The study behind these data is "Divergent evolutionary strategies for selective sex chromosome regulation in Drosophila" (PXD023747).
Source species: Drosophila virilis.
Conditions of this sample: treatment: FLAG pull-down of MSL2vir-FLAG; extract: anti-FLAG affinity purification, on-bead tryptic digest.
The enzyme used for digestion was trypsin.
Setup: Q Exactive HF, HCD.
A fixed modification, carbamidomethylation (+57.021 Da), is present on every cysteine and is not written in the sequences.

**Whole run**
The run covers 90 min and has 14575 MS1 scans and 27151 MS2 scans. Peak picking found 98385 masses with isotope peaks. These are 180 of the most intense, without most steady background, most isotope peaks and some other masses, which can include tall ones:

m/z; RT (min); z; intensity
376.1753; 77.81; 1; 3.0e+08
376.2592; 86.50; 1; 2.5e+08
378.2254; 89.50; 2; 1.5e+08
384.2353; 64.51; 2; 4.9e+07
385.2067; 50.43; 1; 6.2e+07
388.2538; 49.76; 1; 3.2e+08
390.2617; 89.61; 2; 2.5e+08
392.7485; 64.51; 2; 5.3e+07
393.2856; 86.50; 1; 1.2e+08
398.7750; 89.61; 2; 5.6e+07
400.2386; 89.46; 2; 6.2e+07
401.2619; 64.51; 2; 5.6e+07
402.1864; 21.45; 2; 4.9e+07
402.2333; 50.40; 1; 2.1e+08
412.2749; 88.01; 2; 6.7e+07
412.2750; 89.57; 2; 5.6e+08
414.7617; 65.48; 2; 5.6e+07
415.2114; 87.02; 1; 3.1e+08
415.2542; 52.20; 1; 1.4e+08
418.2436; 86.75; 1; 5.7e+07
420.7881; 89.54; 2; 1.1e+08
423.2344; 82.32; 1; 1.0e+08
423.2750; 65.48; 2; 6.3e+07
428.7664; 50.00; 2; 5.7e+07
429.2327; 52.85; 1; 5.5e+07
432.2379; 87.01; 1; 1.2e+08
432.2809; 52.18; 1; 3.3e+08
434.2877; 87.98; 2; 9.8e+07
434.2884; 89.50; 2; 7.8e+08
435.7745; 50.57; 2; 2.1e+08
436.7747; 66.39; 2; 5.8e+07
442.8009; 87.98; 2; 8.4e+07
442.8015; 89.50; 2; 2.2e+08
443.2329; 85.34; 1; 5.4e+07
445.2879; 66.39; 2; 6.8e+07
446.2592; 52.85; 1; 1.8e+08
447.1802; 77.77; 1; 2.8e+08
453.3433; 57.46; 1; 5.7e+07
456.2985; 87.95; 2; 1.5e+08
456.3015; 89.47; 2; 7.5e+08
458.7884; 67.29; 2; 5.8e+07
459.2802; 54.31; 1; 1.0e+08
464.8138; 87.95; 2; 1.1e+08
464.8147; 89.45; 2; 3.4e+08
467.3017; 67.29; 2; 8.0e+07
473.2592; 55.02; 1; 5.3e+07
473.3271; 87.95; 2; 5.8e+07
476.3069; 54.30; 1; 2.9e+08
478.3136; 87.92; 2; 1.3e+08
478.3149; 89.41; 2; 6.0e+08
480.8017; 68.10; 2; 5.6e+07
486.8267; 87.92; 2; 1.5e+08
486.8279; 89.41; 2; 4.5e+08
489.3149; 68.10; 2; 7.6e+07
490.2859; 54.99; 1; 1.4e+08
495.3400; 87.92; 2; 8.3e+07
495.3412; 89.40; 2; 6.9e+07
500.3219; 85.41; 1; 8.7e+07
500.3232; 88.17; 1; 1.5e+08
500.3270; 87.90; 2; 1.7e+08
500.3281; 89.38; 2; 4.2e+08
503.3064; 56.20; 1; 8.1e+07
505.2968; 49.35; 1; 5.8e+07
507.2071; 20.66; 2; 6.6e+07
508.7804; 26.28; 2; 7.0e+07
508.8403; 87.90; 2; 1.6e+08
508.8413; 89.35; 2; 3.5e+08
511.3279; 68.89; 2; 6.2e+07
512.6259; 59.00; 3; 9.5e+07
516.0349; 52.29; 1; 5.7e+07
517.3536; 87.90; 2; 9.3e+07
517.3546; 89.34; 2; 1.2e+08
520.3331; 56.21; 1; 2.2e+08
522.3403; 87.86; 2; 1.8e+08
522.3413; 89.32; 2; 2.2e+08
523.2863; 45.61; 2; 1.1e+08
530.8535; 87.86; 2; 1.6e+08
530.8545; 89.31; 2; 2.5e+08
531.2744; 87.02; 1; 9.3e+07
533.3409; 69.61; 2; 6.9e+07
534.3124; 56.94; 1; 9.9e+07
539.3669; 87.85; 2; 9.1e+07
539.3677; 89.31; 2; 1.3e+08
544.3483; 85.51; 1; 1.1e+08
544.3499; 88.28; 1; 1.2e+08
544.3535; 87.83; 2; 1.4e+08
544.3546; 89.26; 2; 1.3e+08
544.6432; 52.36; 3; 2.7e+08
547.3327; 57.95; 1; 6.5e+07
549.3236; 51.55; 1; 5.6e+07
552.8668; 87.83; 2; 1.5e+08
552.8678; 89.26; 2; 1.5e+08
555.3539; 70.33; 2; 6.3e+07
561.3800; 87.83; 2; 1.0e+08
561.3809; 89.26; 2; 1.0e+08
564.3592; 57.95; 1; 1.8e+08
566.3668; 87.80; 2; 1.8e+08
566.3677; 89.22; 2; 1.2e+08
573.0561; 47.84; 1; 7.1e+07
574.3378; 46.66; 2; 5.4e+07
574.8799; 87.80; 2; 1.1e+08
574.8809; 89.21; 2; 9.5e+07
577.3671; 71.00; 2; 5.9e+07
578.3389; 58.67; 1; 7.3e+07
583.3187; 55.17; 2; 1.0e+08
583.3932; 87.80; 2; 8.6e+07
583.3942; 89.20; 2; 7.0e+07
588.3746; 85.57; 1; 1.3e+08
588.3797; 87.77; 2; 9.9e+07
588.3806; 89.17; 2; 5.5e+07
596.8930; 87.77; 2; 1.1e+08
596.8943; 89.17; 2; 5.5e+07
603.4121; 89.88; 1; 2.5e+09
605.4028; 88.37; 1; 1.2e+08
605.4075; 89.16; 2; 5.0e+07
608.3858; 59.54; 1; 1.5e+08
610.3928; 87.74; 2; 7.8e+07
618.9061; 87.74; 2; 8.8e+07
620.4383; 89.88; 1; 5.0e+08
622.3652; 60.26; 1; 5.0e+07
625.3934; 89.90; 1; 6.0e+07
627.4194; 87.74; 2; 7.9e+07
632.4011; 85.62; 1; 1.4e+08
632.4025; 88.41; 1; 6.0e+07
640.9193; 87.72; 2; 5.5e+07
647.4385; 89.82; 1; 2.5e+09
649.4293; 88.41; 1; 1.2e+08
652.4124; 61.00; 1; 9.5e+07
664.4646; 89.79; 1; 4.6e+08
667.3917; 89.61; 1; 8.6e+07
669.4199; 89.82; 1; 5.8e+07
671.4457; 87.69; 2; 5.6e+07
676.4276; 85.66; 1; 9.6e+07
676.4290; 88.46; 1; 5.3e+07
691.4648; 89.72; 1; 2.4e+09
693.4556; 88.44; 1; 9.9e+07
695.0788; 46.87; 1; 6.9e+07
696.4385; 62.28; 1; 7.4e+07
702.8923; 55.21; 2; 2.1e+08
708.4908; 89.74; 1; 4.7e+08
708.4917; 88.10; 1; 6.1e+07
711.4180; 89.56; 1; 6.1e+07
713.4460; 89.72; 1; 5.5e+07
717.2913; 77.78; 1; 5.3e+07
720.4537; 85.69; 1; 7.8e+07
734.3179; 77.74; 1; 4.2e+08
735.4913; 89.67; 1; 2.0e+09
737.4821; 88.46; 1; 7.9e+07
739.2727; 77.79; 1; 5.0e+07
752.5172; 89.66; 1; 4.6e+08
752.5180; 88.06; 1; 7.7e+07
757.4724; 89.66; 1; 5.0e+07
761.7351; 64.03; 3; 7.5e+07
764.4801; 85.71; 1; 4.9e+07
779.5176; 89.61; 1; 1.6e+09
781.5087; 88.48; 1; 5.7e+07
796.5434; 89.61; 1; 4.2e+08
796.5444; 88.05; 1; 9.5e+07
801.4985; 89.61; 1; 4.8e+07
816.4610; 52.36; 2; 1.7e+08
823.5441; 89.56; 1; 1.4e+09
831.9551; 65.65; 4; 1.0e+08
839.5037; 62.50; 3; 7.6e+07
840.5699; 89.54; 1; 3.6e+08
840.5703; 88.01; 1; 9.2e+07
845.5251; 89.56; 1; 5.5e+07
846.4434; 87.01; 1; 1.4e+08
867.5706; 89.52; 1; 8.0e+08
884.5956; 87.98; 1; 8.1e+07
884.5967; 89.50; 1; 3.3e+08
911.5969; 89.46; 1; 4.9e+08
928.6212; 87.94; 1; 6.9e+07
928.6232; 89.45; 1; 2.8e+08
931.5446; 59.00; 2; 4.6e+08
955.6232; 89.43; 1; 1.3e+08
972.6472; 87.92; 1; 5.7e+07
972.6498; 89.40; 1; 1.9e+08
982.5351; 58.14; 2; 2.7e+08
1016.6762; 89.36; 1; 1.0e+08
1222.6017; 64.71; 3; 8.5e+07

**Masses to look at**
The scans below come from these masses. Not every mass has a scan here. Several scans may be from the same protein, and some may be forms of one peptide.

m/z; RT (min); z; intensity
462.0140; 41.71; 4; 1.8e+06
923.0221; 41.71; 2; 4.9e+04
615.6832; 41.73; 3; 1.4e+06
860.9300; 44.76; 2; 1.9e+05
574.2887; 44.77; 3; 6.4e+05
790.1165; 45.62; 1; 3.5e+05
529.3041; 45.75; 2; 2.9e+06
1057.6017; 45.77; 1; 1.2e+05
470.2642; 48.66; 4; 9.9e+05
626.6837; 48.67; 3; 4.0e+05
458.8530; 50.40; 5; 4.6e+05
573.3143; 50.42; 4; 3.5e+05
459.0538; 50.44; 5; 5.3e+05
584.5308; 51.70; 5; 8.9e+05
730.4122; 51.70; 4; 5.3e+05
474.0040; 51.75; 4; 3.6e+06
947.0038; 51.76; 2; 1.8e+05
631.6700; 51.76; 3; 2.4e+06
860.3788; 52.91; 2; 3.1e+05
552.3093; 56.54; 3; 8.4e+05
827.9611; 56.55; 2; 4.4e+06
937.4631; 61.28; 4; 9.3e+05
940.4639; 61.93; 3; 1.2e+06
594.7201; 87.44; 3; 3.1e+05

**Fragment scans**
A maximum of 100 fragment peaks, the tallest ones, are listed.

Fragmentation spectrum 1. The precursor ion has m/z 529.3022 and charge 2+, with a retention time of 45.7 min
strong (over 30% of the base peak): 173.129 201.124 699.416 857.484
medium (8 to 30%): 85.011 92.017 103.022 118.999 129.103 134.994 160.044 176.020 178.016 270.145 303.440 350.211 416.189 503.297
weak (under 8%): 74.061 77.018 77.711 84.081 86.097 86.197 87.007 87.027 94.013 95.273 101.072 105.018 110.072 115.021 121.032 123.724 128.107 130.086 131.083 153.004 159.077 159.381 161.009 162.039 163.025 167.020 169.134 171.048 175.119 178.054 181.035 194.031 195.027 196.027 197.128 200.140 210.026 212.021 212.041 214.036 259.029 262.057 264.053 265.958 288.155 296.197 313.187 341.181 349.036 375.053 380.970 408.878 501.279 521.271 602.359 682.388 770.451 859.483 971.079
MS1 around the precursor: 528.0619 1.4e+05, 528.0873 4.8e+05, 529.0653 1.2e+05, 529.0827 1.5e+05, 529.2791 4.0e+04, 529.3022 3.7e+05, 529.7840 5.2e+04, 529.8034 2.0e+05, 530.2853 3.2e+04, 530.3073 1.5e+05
What it could be:
#1 TVSAPVVQTR (0.99)
From: Uncharacterized protein (Dvir\GJ10887, B4M473)
Interpreted peaks:
a2+	173.129
y8+	857.484
y6+	699.416
b2+	201.124
y6++	350.211
b3-H2O+	270.145
y4+	503.297
b3+	288.155
a1+	74.061
imm. Q	101.072
y1+	175.119
y7+	770.451
b4-H2O+	341.181
int PV-CO	169.134
int PV	197.128
y5+	602.359
y6-NH3+	682.388
int SA	159.077
int SA-CO	131.083
int PVV	296.197

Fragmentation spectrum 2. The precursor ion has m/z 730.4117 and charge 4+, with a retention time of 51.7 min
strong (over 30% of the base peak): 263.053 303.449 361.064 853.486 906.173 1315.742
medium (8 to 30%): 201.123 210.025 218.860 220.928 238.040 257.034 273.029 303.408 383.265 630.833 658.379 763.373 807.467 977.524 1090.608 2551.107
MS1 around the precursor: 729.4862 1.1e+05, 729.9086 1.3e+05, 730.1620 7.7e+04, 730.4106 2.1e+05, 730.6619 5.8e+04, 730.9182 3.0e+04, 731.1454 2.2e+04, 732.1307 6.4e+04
What it could be:
#1 TVSAPVVQTRHEPAKPKLTLFNAQQR selected as M+2 (0.60)
#2 something unlisted (0.40)
From: Uncharacterized protein (Dvir\GJ10887, B4M473), if the peptide is right
Interpreted peaks:
y24+++	906.173
y22+++	853.486
y11+	1315.742
b2+	201.123
y11++	658.379
y9+	1090.608
y8+	977.524
y6+	763.373

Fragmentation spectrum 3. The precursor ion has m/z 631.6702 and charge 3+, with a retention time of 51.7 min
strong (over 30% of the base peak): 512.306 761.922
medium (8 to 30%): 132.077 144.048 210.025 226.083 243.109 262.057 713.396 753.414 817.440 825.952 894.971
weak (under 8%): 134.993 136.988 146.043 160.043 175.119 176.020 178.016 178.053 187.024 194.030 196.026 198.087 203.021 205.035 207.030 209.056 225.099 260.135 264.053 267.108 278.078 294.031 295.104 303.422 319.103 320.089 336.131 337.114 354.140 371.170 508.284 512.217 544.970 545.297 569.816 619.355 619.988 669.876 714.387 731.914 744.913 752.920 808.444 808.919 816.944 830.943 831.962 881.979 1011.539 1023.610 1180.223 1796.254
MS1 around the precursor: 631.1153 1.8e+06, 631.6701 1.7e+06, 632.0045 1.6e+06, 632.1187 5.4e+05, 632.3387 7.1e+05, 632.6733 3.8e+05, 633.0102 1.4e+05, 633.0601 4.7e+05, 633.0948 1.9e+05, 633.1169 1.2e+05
What it could be:
#1 NQQPSTVDLRLEHLSR (0.99)
From: Uncharacterized protein (Dvir\GJ10887, B4M473)
Interpreted peaks:
y13++	761.922
y8++	512.306
y14-NH3++	817.440
b2+	243.109
y14++	825.952
b2-NH3+	226.083
y12++	713.396
y13-NH3++	753.414
b3+	371.170
y13-H2O++	752.920
y14-H2O++	816.944
y11++	669.876
b3-NH3+	354.140
y9++	569.816
y13+++	508.284
y1+	175.119
b2-H2O+	225.099
y10++	619.355
int EH	267.108
y8+	1023.610

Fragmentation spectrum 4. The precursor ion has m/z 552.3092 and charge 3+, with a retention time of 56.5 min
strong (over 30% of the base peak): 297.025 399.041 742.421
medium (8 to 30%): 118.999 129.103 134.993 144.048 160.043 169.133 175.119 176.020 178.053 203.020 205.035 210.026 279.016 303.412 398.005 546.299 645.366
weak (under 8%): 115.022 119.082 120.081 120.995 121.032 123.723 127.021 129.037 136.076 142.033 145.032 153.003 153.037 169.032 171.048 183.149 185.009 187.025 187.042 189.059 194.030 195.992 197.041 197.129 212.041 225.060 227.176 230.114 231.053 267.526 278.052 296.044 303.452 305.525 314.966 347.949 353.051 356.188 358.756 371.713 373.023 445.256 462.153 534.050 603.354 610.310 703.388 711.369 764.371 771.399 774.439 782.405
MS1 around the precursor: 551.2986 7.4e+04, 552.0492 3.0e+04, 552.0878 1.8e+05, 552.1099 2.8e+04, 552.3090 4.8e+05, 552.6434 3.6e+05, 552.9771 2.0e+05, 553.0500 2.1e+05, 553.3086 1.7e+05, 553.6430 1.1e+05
What it could be:
#1 TQSTPITALPVTAAQR (0.90)
From: Uncharacterized protein (Dvir\GJ10887, B4M473)
Interpreted peaks:
y7+	742.421
y5+	546.299
y6+	645.366
y1+	175.119
y7++	371.713
b8-H2O+	782.405
b7-H2O+	711.369
y4+	445.256
b2+	230.114

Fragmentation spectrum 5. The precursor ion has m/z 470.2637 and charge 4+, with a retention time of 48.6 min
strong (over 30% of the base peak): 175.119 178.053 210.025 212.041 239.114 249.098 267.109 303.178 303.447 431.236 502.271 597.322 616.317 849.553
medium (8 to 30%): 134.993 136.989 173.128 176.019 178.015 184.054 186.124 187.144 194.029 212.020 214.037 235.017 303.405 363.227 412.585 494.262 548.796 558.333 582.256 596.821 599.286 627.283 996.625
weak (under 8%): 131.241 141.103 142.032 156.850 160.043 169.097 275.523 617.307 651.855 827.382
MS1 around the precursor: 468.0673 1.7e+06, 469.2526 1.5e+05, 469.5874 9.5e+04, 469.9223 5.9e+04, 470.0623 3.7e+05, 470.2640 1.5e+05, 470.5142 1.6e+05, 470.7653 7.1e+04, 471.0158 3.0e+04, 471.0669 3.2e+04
What it could be:
#1 HEPAKPKLTLFNAQQR (0.90)
From: Uncharacterized protein (Dvir\GJ10887, B4M473)
Interpreted peaks:
b2+	267.109
y4+	502.271
a2+	239.114
y5+	616.317
y3+	431.236
y1+	175.119
b2-H2O+	249.098
y2+	303.178
y5-NH3+	599.286
b10++	558.333
int PA-CO	141.103
int PA	169.097

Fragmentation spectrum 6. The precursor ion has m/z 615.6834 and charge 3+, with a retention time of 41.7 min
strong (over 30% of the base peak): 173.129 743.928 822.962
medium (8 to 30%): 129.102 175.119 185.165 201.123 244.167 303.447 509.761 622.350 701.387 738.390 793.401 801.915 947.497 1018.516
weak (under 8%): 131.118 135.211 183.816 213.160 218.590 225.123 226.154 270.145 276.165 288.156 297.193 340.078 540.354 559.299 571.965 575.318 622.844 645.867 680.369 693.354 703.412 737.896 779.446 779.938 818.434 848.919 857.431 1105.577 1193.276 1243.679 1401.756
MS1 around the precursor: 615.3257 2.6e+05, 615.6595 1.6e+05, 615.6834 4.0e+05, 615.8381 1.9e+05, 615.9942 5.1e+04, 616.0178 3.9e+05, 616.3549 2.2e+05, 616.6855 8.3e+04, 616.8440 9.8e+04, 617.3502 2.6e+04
Compared with scan 1, this peptide measures about 787.44 Da heavier. The peaks in common include scan 1's b2+ and b3+. Shifted by that mass, divided by the ion's charge: scan 1's y6++ to 743.928 (y13++ here).
What it could be:
#1 TVSAPVVQTRHEPAKPK (0.90)
From: Uncharacterized protein (Dvir\GJ10887, B4M473)
Interpreted peaks:
a2+	173.129
y15++	822.962
y13++	743.928
y2+	244.167
b2+	201.123
y1-H2O+	129.102
y5+	540.354
int PAK	297.193
y11++	645.867
y14++	779.446
b3-H2O+	270.145
b3+	288.156
y2-H2O+	226.154

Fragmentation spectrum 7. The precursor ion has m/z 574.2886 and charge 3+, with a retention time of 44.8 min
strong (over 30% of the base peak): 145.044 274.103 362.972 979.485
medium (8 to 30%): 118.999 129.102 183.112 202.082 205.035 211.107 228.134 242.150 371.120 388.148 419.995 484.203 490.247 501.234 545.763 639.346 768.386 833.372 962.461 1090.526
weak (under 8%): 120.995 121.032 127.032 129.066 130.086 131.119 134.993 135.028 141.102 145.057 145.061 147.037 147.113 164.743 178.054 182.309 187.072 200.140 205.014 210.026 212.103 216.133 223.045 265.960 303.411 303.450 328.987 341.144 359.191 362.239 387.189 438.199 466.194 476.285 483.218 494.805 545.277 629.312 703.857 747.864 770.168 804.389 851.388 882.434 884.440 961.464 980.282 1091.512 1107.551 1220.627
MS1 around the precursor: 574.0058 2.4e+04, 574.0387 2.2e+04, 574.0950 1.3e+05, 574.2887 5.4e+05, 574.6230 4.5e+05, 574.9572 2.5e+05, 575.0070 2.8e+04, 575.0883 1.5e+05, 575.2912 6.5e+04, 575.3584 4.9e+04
What it could be:
#1 INSGEIQPNEYNSKK (0.99)
From: Uncharacterized protein (Dvir\GJ10887, B4M473)
Interpreted peaks:
y8+	979.485
int SGE	274.103
y8++	490.247
y9-NH3+	1090.526
b2+	228.134
y1-H2O+	129.102
b5+	501.234
int NSGE	388.148
y8-NH3+	962.461
y5+	639.346
y9-NH3++	545.763
int NS	202.082
b2-NH3+	211.107
int IQ	242.150
y6+	768.386
b5-NH3+	484.203
int SGEI	387.189
y9+	1107.551
y8-H2O+	961.464
y7+	882.434
y4+	476.285
b5-H2O+	483.218
int GE	187.072
int SG	145.061
a2+	200.140
int PNE	341.144
y1+	147.113
y9-H2O++	545.277
y10+	1220.627
int SK	216.133
int PN	212.103
y12++	703.857
y14++	804.389
y3+	362.239
y1-NH3+	130.086

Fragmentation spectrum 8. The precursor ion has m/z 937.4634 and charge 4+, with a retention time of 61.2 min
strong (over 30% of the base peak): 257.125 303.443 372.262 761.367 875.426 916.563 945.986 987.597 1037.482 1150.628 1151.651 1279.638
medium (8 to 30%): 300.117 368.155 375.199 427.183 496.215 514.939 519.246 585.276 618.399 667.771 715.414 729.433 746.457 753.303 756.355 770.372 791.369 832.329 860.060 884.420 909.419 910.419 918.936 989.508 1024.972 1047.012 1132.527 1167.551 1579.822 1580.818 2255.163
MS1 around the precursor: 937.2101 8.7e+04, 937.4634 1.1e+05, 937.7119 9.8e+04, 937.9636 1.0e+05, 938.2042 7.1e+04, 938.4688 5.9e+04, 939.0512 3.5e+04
What it could be:
#1 QQQQQERQLEQDLDSPDVDANEYAGIQFVKPK selected as M+2 (0.90)
From: Uncharacterized protein (Dvir\GJ10887, B4M473)
Interpreted peaks:
y17++	945.986
y8+	916.563
y9+	987.597
y3+	372.262
b2+	257.125
b8-NH3+	1037.482
int PDVD	427.183
y6+	746.457
y5+	618.399
b15-H2O++	918.936
b17-H2O++	1024.972
y14+ isotope	1580.818
y14+	1579.822
b4-NH3+	496.215
b7-NH3+ isotope	910.419
b3-NH3+	368.155
y18++	989.508
y6-NH3+	729.433
b14++	884.420
b7-NH3+	909.419
b8-NH3++	519.246
y19++	1047.012
int DSP	300.117

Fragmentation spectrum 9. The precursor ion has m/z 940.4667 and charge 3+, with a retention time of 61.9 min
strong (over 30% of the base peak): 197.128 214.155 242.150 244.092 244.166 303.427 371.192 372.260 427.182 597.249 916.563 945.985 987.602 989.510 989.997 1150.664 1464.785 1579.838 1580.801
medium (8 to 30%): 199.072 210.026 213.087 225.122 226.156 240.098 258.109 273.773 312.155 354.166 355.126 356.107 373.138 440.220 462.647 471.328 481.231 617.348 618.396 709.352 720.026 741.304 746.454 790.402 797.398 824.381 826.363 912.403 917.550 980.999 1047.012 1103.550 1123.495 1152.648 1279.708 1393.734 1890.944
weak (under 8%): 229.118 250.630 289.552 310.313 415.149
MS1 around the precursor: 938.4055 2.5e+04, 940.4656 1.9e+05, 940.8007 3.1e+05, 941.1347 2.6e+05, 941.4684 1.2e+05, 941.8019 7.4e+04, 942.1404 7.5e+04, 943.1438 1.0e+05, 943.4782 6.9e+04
What it could be:
#1 QLEQDLDSPDVDANEYAGIQFVKPK (0.99)
From: Uncharacterized protein (Dvir\GJ10887, B4M473)
Interpreted peaks:
y2+	244.166
y9+	987.602
b5-NH3+	597.249
y8+	916.563
y10+	1150.664
y3+	372.260
a2+	214.155
y17++	945.985
b2+	242.150
int PDVD	427.182
b3+	371.192
int QD	244.092
y18++	989.510
y13+	1464.785
int PD	213.087
y19++	1047.012
y6+	746.454
y12+	1393.734
int EQD-H2O	355.126
b2-NH3+	225.122
int EQ-H2O	240.098
int EQ	258.109
b3-NH3+	354.166
y5+	618.396
y17+	1890.944
y2-H2O+	226.156
y4+	471.328
b8-NH3+	912.403
b10-H2O+	1123.495
y11+	1279.708
b7-H2O+	824.381
b6-H2O+	709.352
y14++	790.402
y18-NH3++	980.999
int EQD	373.138
int PDV	312.155
y20++	1103.550
int DL	229.118
int DSPD	415.149

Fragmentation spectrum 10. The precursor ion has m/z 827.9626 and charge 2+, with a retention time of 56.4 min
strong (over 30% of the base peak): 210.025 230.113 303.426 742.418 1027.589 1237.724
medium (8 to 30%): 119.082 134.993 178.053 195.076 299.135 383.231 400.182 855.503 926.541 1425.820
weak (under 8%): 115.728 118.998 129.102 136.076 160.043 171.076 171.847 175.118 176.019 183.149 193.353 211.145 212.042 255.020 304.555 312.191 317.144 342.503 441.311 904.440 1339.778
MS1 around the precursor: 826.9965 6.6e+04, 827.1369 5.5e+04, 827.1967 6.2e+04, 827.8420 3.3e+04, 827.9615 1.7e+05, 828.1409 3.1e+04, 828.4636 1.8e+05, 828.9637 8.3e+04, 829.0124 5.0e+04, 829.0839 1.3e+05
Same neutral mass as scan 4, in a different charge state and at about the same time. The peaks in common include that scan's b2+, y1+ and y7+.
What it could be:
#1 TQSTPITALPVTAAQR (0.99)
From: Uncharacterized protein (Dvir\GJ10887, B4M473)
Interpreted peaks:
y12+	1237.724
y7+	742.418
b2+	230.113
y10+	1027.589
y9+	926.541
y8+	855.503
b4-H2O+	400.182
b3-H2O+	299.135
int PITA	383.231
int PI-CO	183.149
b3+	317.144
int PI	211.145
y1+	175.118
int TPI	312.191

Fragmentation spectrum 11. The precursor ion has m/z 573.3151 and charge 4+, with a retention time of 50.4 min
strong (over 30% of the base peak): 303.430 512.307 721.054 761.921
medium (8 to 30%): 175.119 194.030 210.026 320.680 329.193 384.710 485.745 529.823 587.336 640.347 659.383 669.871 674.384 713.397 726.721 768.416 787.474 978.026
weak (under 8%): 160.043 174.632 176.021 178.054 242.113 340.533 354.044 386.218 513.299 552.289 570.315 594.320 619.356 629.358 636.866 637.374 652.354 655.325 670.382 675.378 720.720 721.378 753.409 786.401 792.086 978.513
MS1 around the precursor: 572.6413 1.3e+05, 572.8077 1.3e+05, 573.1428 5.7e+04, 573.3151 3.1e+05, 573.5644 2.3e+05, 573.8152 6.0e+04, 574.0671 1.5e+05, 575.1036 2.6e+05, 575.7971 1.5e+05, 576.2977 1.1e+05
Against scan 3, this peptide measures about 397.24 Da heavier. Recurring here: that scan's y1+, y8++, y10++, y12++ and y13++. Moved by the same mass: scan 3's b2+ to 640.347 (b5+ here), b3+ to 768.416 (b6+ here).
What it could be:
#1 IQRNQQPSTVDLRLEHLSR (0.90)
From: Uncharacterized protein (Dvir\GJ10887, B4M473)
Interpreted peaks:
y13++	761.921
y8++	512.307
y1+	175.119
y12++	713.397
b6+	768.416
b5+	640.347
b5++	320.680
b6++	384.710
y13-NH3++	753.409
y10++	619.356

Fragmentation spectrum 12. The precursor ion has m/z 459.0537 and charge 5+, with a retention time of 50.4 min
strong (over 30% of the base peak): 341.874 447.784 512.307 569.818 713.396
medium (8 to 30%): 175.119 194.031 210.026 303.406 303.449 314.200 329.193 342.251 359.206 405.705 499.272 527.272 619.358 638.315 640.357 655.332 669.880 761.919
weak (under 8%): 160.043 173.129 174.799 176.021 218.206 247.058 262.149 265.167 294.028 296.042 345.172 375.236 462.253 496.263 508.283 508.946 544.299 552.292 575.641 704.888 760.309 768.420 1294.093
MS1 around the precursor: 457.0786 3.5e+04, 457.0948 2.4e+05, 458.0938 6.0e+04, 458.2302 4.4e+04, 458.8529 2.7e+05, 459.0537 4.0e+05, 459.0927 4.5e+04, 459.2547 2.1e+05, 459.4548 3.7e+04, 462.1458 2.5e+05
What it could be:
#1 IQRNQQPSTVDLRLEHLSR selected as M+1 (0.99)
From: Uncharacterized protein (Dvir\GJ10887, B4M473)
Interpreted peaks:
y8++	512.307
y12++	713.396
y8+++	341.874
y9++	569.818
y13++	761.919
y11++	669.880
b9++	527.272
y10++	619.358
y1+	175.119
b5+	640.357
y3+	375.236
b6+	768.420
y12-NH3++	704.888
y13+++	508.283
y2+	262.149

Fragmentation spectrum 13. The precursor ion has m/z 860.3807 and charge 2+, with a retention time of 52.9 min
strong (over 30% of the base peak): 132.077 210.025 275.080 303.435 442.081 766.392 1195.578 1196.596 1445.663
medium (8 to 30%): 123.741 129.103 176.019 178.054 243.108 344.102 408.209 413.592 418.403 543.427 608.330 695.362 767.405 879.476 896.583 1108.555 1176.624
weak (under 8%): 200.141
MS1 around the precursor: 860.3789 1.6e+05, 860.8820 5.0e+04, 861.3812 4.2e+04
What it could be:
#1 NCSYSNDIASSLSSSK (0.99)
From: Uncharacterized protein (Dvir\GJ10887, B4M473)
Interpreted peaks:
b2+	275.080
y12+	1195.578
y8+	766.392
y14+	1445.663
y1-H2O+	129.103
b3-H2O+	344.102
y7+	695.362
y6+	608.330
y4+	408.209
y11+	1108.555
y9+	879.476

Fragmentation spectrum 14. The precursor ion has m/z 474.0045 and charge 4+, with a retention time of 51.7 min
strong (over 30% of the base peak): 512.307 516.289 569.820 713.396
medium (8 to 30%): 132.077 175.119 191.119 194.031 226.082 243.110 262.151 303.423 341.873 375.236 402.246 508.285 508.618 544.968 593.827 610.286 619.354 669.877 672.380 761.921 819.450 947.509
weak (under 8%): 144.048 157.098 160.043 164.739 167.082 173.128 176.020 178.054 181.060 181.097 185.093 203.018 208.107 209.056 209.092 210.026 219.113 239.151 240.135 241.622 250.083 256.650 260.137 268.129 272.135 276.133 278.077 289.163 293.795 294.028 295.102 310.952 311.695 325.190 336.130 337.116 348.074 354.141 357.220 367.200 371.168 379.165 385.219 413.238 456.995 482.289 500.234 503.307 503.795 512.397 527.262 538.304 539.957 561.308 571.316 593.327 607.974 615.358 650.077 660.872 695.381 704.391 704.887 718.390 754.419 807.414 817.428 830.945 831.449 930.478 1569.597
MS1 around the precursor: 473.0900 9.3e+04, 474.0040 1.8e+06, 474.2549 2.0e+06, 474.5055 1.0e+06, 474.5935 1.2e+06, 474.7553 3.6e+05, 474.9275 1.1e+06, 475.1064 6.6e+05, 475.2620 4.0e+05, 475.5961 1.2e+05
The same neutral mass as scan 3, at another charge and at about the same time. Recurring here: that scan's y1+, y8++, y9++, y10++, y11++, y12++, y13++ and y13+++.
What it could be:
#1 NQQPSTVDLRLEHLSR (0.99)
From: Uncharacterized protein (Dvir\GJ10887, B4M473)
Interpreted peaks:
y8++	512.307
y12++	713.396
y9++	569.820
y11++	669.877
y10++	619.354
y8+++	341.873
b2-NH3+	226.082
b2+	243.110
y1+	175.119
y3+	375.236
y13+++ isotope	508.618
y13++	761.921
y2+	262.151
y13+++	508.285
int PS-CO	157.098
y6+	754.419
y12-NH3++	704.887
y12-H2O++	704.391
b3+	371.168
int PSTVD	500.234
y11-H2O++	660.872
y8-NH3++	503.795
y9-NH3++	561.308
int DLR	385.219
y4++	256.650
y10+++	413.238
int PS	185.093
b3-NH3+	354.141
int PS-H2O	167.082

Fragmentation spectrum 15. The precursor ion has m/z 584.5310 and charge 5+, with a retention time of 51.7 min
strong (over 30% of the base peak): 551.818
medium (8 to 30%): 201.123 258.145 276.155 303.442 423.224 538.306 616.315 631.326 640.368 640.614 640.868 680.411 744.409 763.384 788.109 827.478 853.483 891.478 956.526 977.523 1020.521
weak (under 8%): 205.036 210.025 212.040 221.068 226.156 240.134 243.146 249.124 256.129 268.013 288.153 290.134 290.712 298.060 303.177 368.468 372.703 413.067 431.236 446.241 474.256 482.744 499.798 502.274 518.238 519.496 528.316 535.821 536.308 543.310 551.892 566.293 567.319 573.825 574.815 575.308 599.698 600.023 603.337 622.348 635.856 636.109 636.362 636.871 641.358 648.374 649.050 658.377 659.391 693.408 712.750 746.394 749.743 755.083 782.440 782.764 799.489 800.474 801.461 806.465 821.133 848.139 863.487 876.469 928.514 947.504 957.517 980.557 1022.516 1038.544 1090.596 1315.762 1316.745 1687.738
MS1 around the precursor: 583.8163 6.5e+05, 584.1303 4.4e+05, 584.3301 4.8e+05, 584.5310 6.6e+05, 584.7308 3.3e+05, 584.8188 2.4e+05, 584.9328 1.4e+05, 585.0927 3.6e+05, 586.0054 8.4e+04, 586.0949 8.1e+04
What it could be:
#1 TVSAPVVQTRHEPAKPKLTLFNAQQR selected as M+2 (0.99)
From: Uncharacterized protein (Dvir\GJ10887, B4M473)
Interpreted peaks:
y22+++	853.483
y6+	763.384
y20+++	788.109
b2+	201.123
y5+	616.315
y8+	977.523
y21+++	821.133
y14++	806.465
y11+	1315.762
y4+	502.274
y11++	658.377
y19+++	755.083
y7+	876.469
y9+	1090.596
b8+	782.440
y3+	431.236
b3+	288.153
y2+	303.177

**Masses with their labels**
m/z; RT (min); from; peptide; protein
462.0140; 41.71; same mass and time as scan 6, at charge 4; TVSAPVVQTRHEPAKPK; Uncharacterized protein (B4M473)
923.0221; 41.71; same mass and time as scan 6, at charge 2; TVSAPVVQTRHEPAKPK; Uncharacterized protein (B4M473)
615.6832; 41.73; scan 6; TVSAPVVQTRHEPAKPK; Uncharacterized protein (B4M473)
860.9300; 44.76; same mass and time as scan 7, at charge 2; INSGEIQPNEYNSKK; Uncharacterized protein (B4M473)
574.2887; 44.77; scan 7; INSGEIQPNEYNSKK; Uncharacterized protein (B4M473)
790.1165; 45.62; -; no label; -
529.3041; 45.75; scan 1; TVSAPVVQTR; Uncharacterized protein (B4M473)
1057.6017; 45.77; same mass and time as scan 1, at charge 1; TVSAPVVQTR; Uncharacterized protein (B4M473)
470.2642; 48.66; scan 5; HEPAKPKLTLFNAQQR; Uncharacterized protein (B4M473)
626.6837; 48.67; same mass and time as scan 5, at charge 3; HEPAKPKLTLFNAQQR; Uncharacterized protein (B4M473)
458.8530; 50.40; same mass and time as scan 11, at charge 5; IQRNQQPSTVDLRLEHLSR; Uncharacterized protein (B4M473)
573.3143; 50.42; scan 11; IQRNQQPSTVDLRLEHLSR; Uncharacterized protein (B4M473)
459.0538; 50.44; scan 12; IQRNQQPSTVDLRLEHLSR selected as M+1; Uncharacterized protein (B4M473)
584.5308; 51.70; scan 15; TVSAPVVQTRHEPAKPKLTLFNAQQR selected as M+2; Uncharacterized protein (B4M473)
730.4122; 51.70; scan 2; TVSAPVVQTRHEPAKPKLTLFNAQQR selected as M+2 (uncertain); Uncharacterized protein (B4M473), if the peptide is right
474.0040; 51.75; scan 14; NQQPSTVDLRLEHLSR; Uncharacterized protein (B4M473)
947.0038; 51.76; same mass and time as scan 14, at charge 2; NQQPSTVDLRLEHLSR; Uncharacterized protein (B4M473)
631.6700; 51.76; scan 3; NQQPSTVDLRLEHLSR; Uncharacterized protein (B4M473)
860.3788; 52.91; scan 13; NCSYSNDIASSLSSSK; Uncharacterized protein (B4M473)
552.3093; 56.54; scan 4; TQSTPITALPVTAAQR; Uncharacterized protein (B4M473)
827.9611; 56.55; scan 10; TQSTPITALPVTAAQR; Uncharacterized protein (B4M473)
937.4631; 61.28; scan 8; QQQQQERQLEQDLDSPDVDANEYAGIQFVKPK selected as M+2; Uncharacterized protein (B4M473)
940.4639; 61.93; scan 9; QLEQDLDSPDVDANEYAGIQFVKPK; Uncharacterized protein (B4M473)
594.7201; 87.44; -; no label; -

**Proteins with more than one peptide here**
- Scans 1, 3, 4, 5, 6, 7, 8, 9, 10, 11, 12, 13, 14 and 15: 11 peptides of Uncharacterized protein (Dvir\GJ10887, B4M473). These scans cover residues 225-239, 350-365 and 410-502 of its 1031 residues. Scan 2 may belong here too.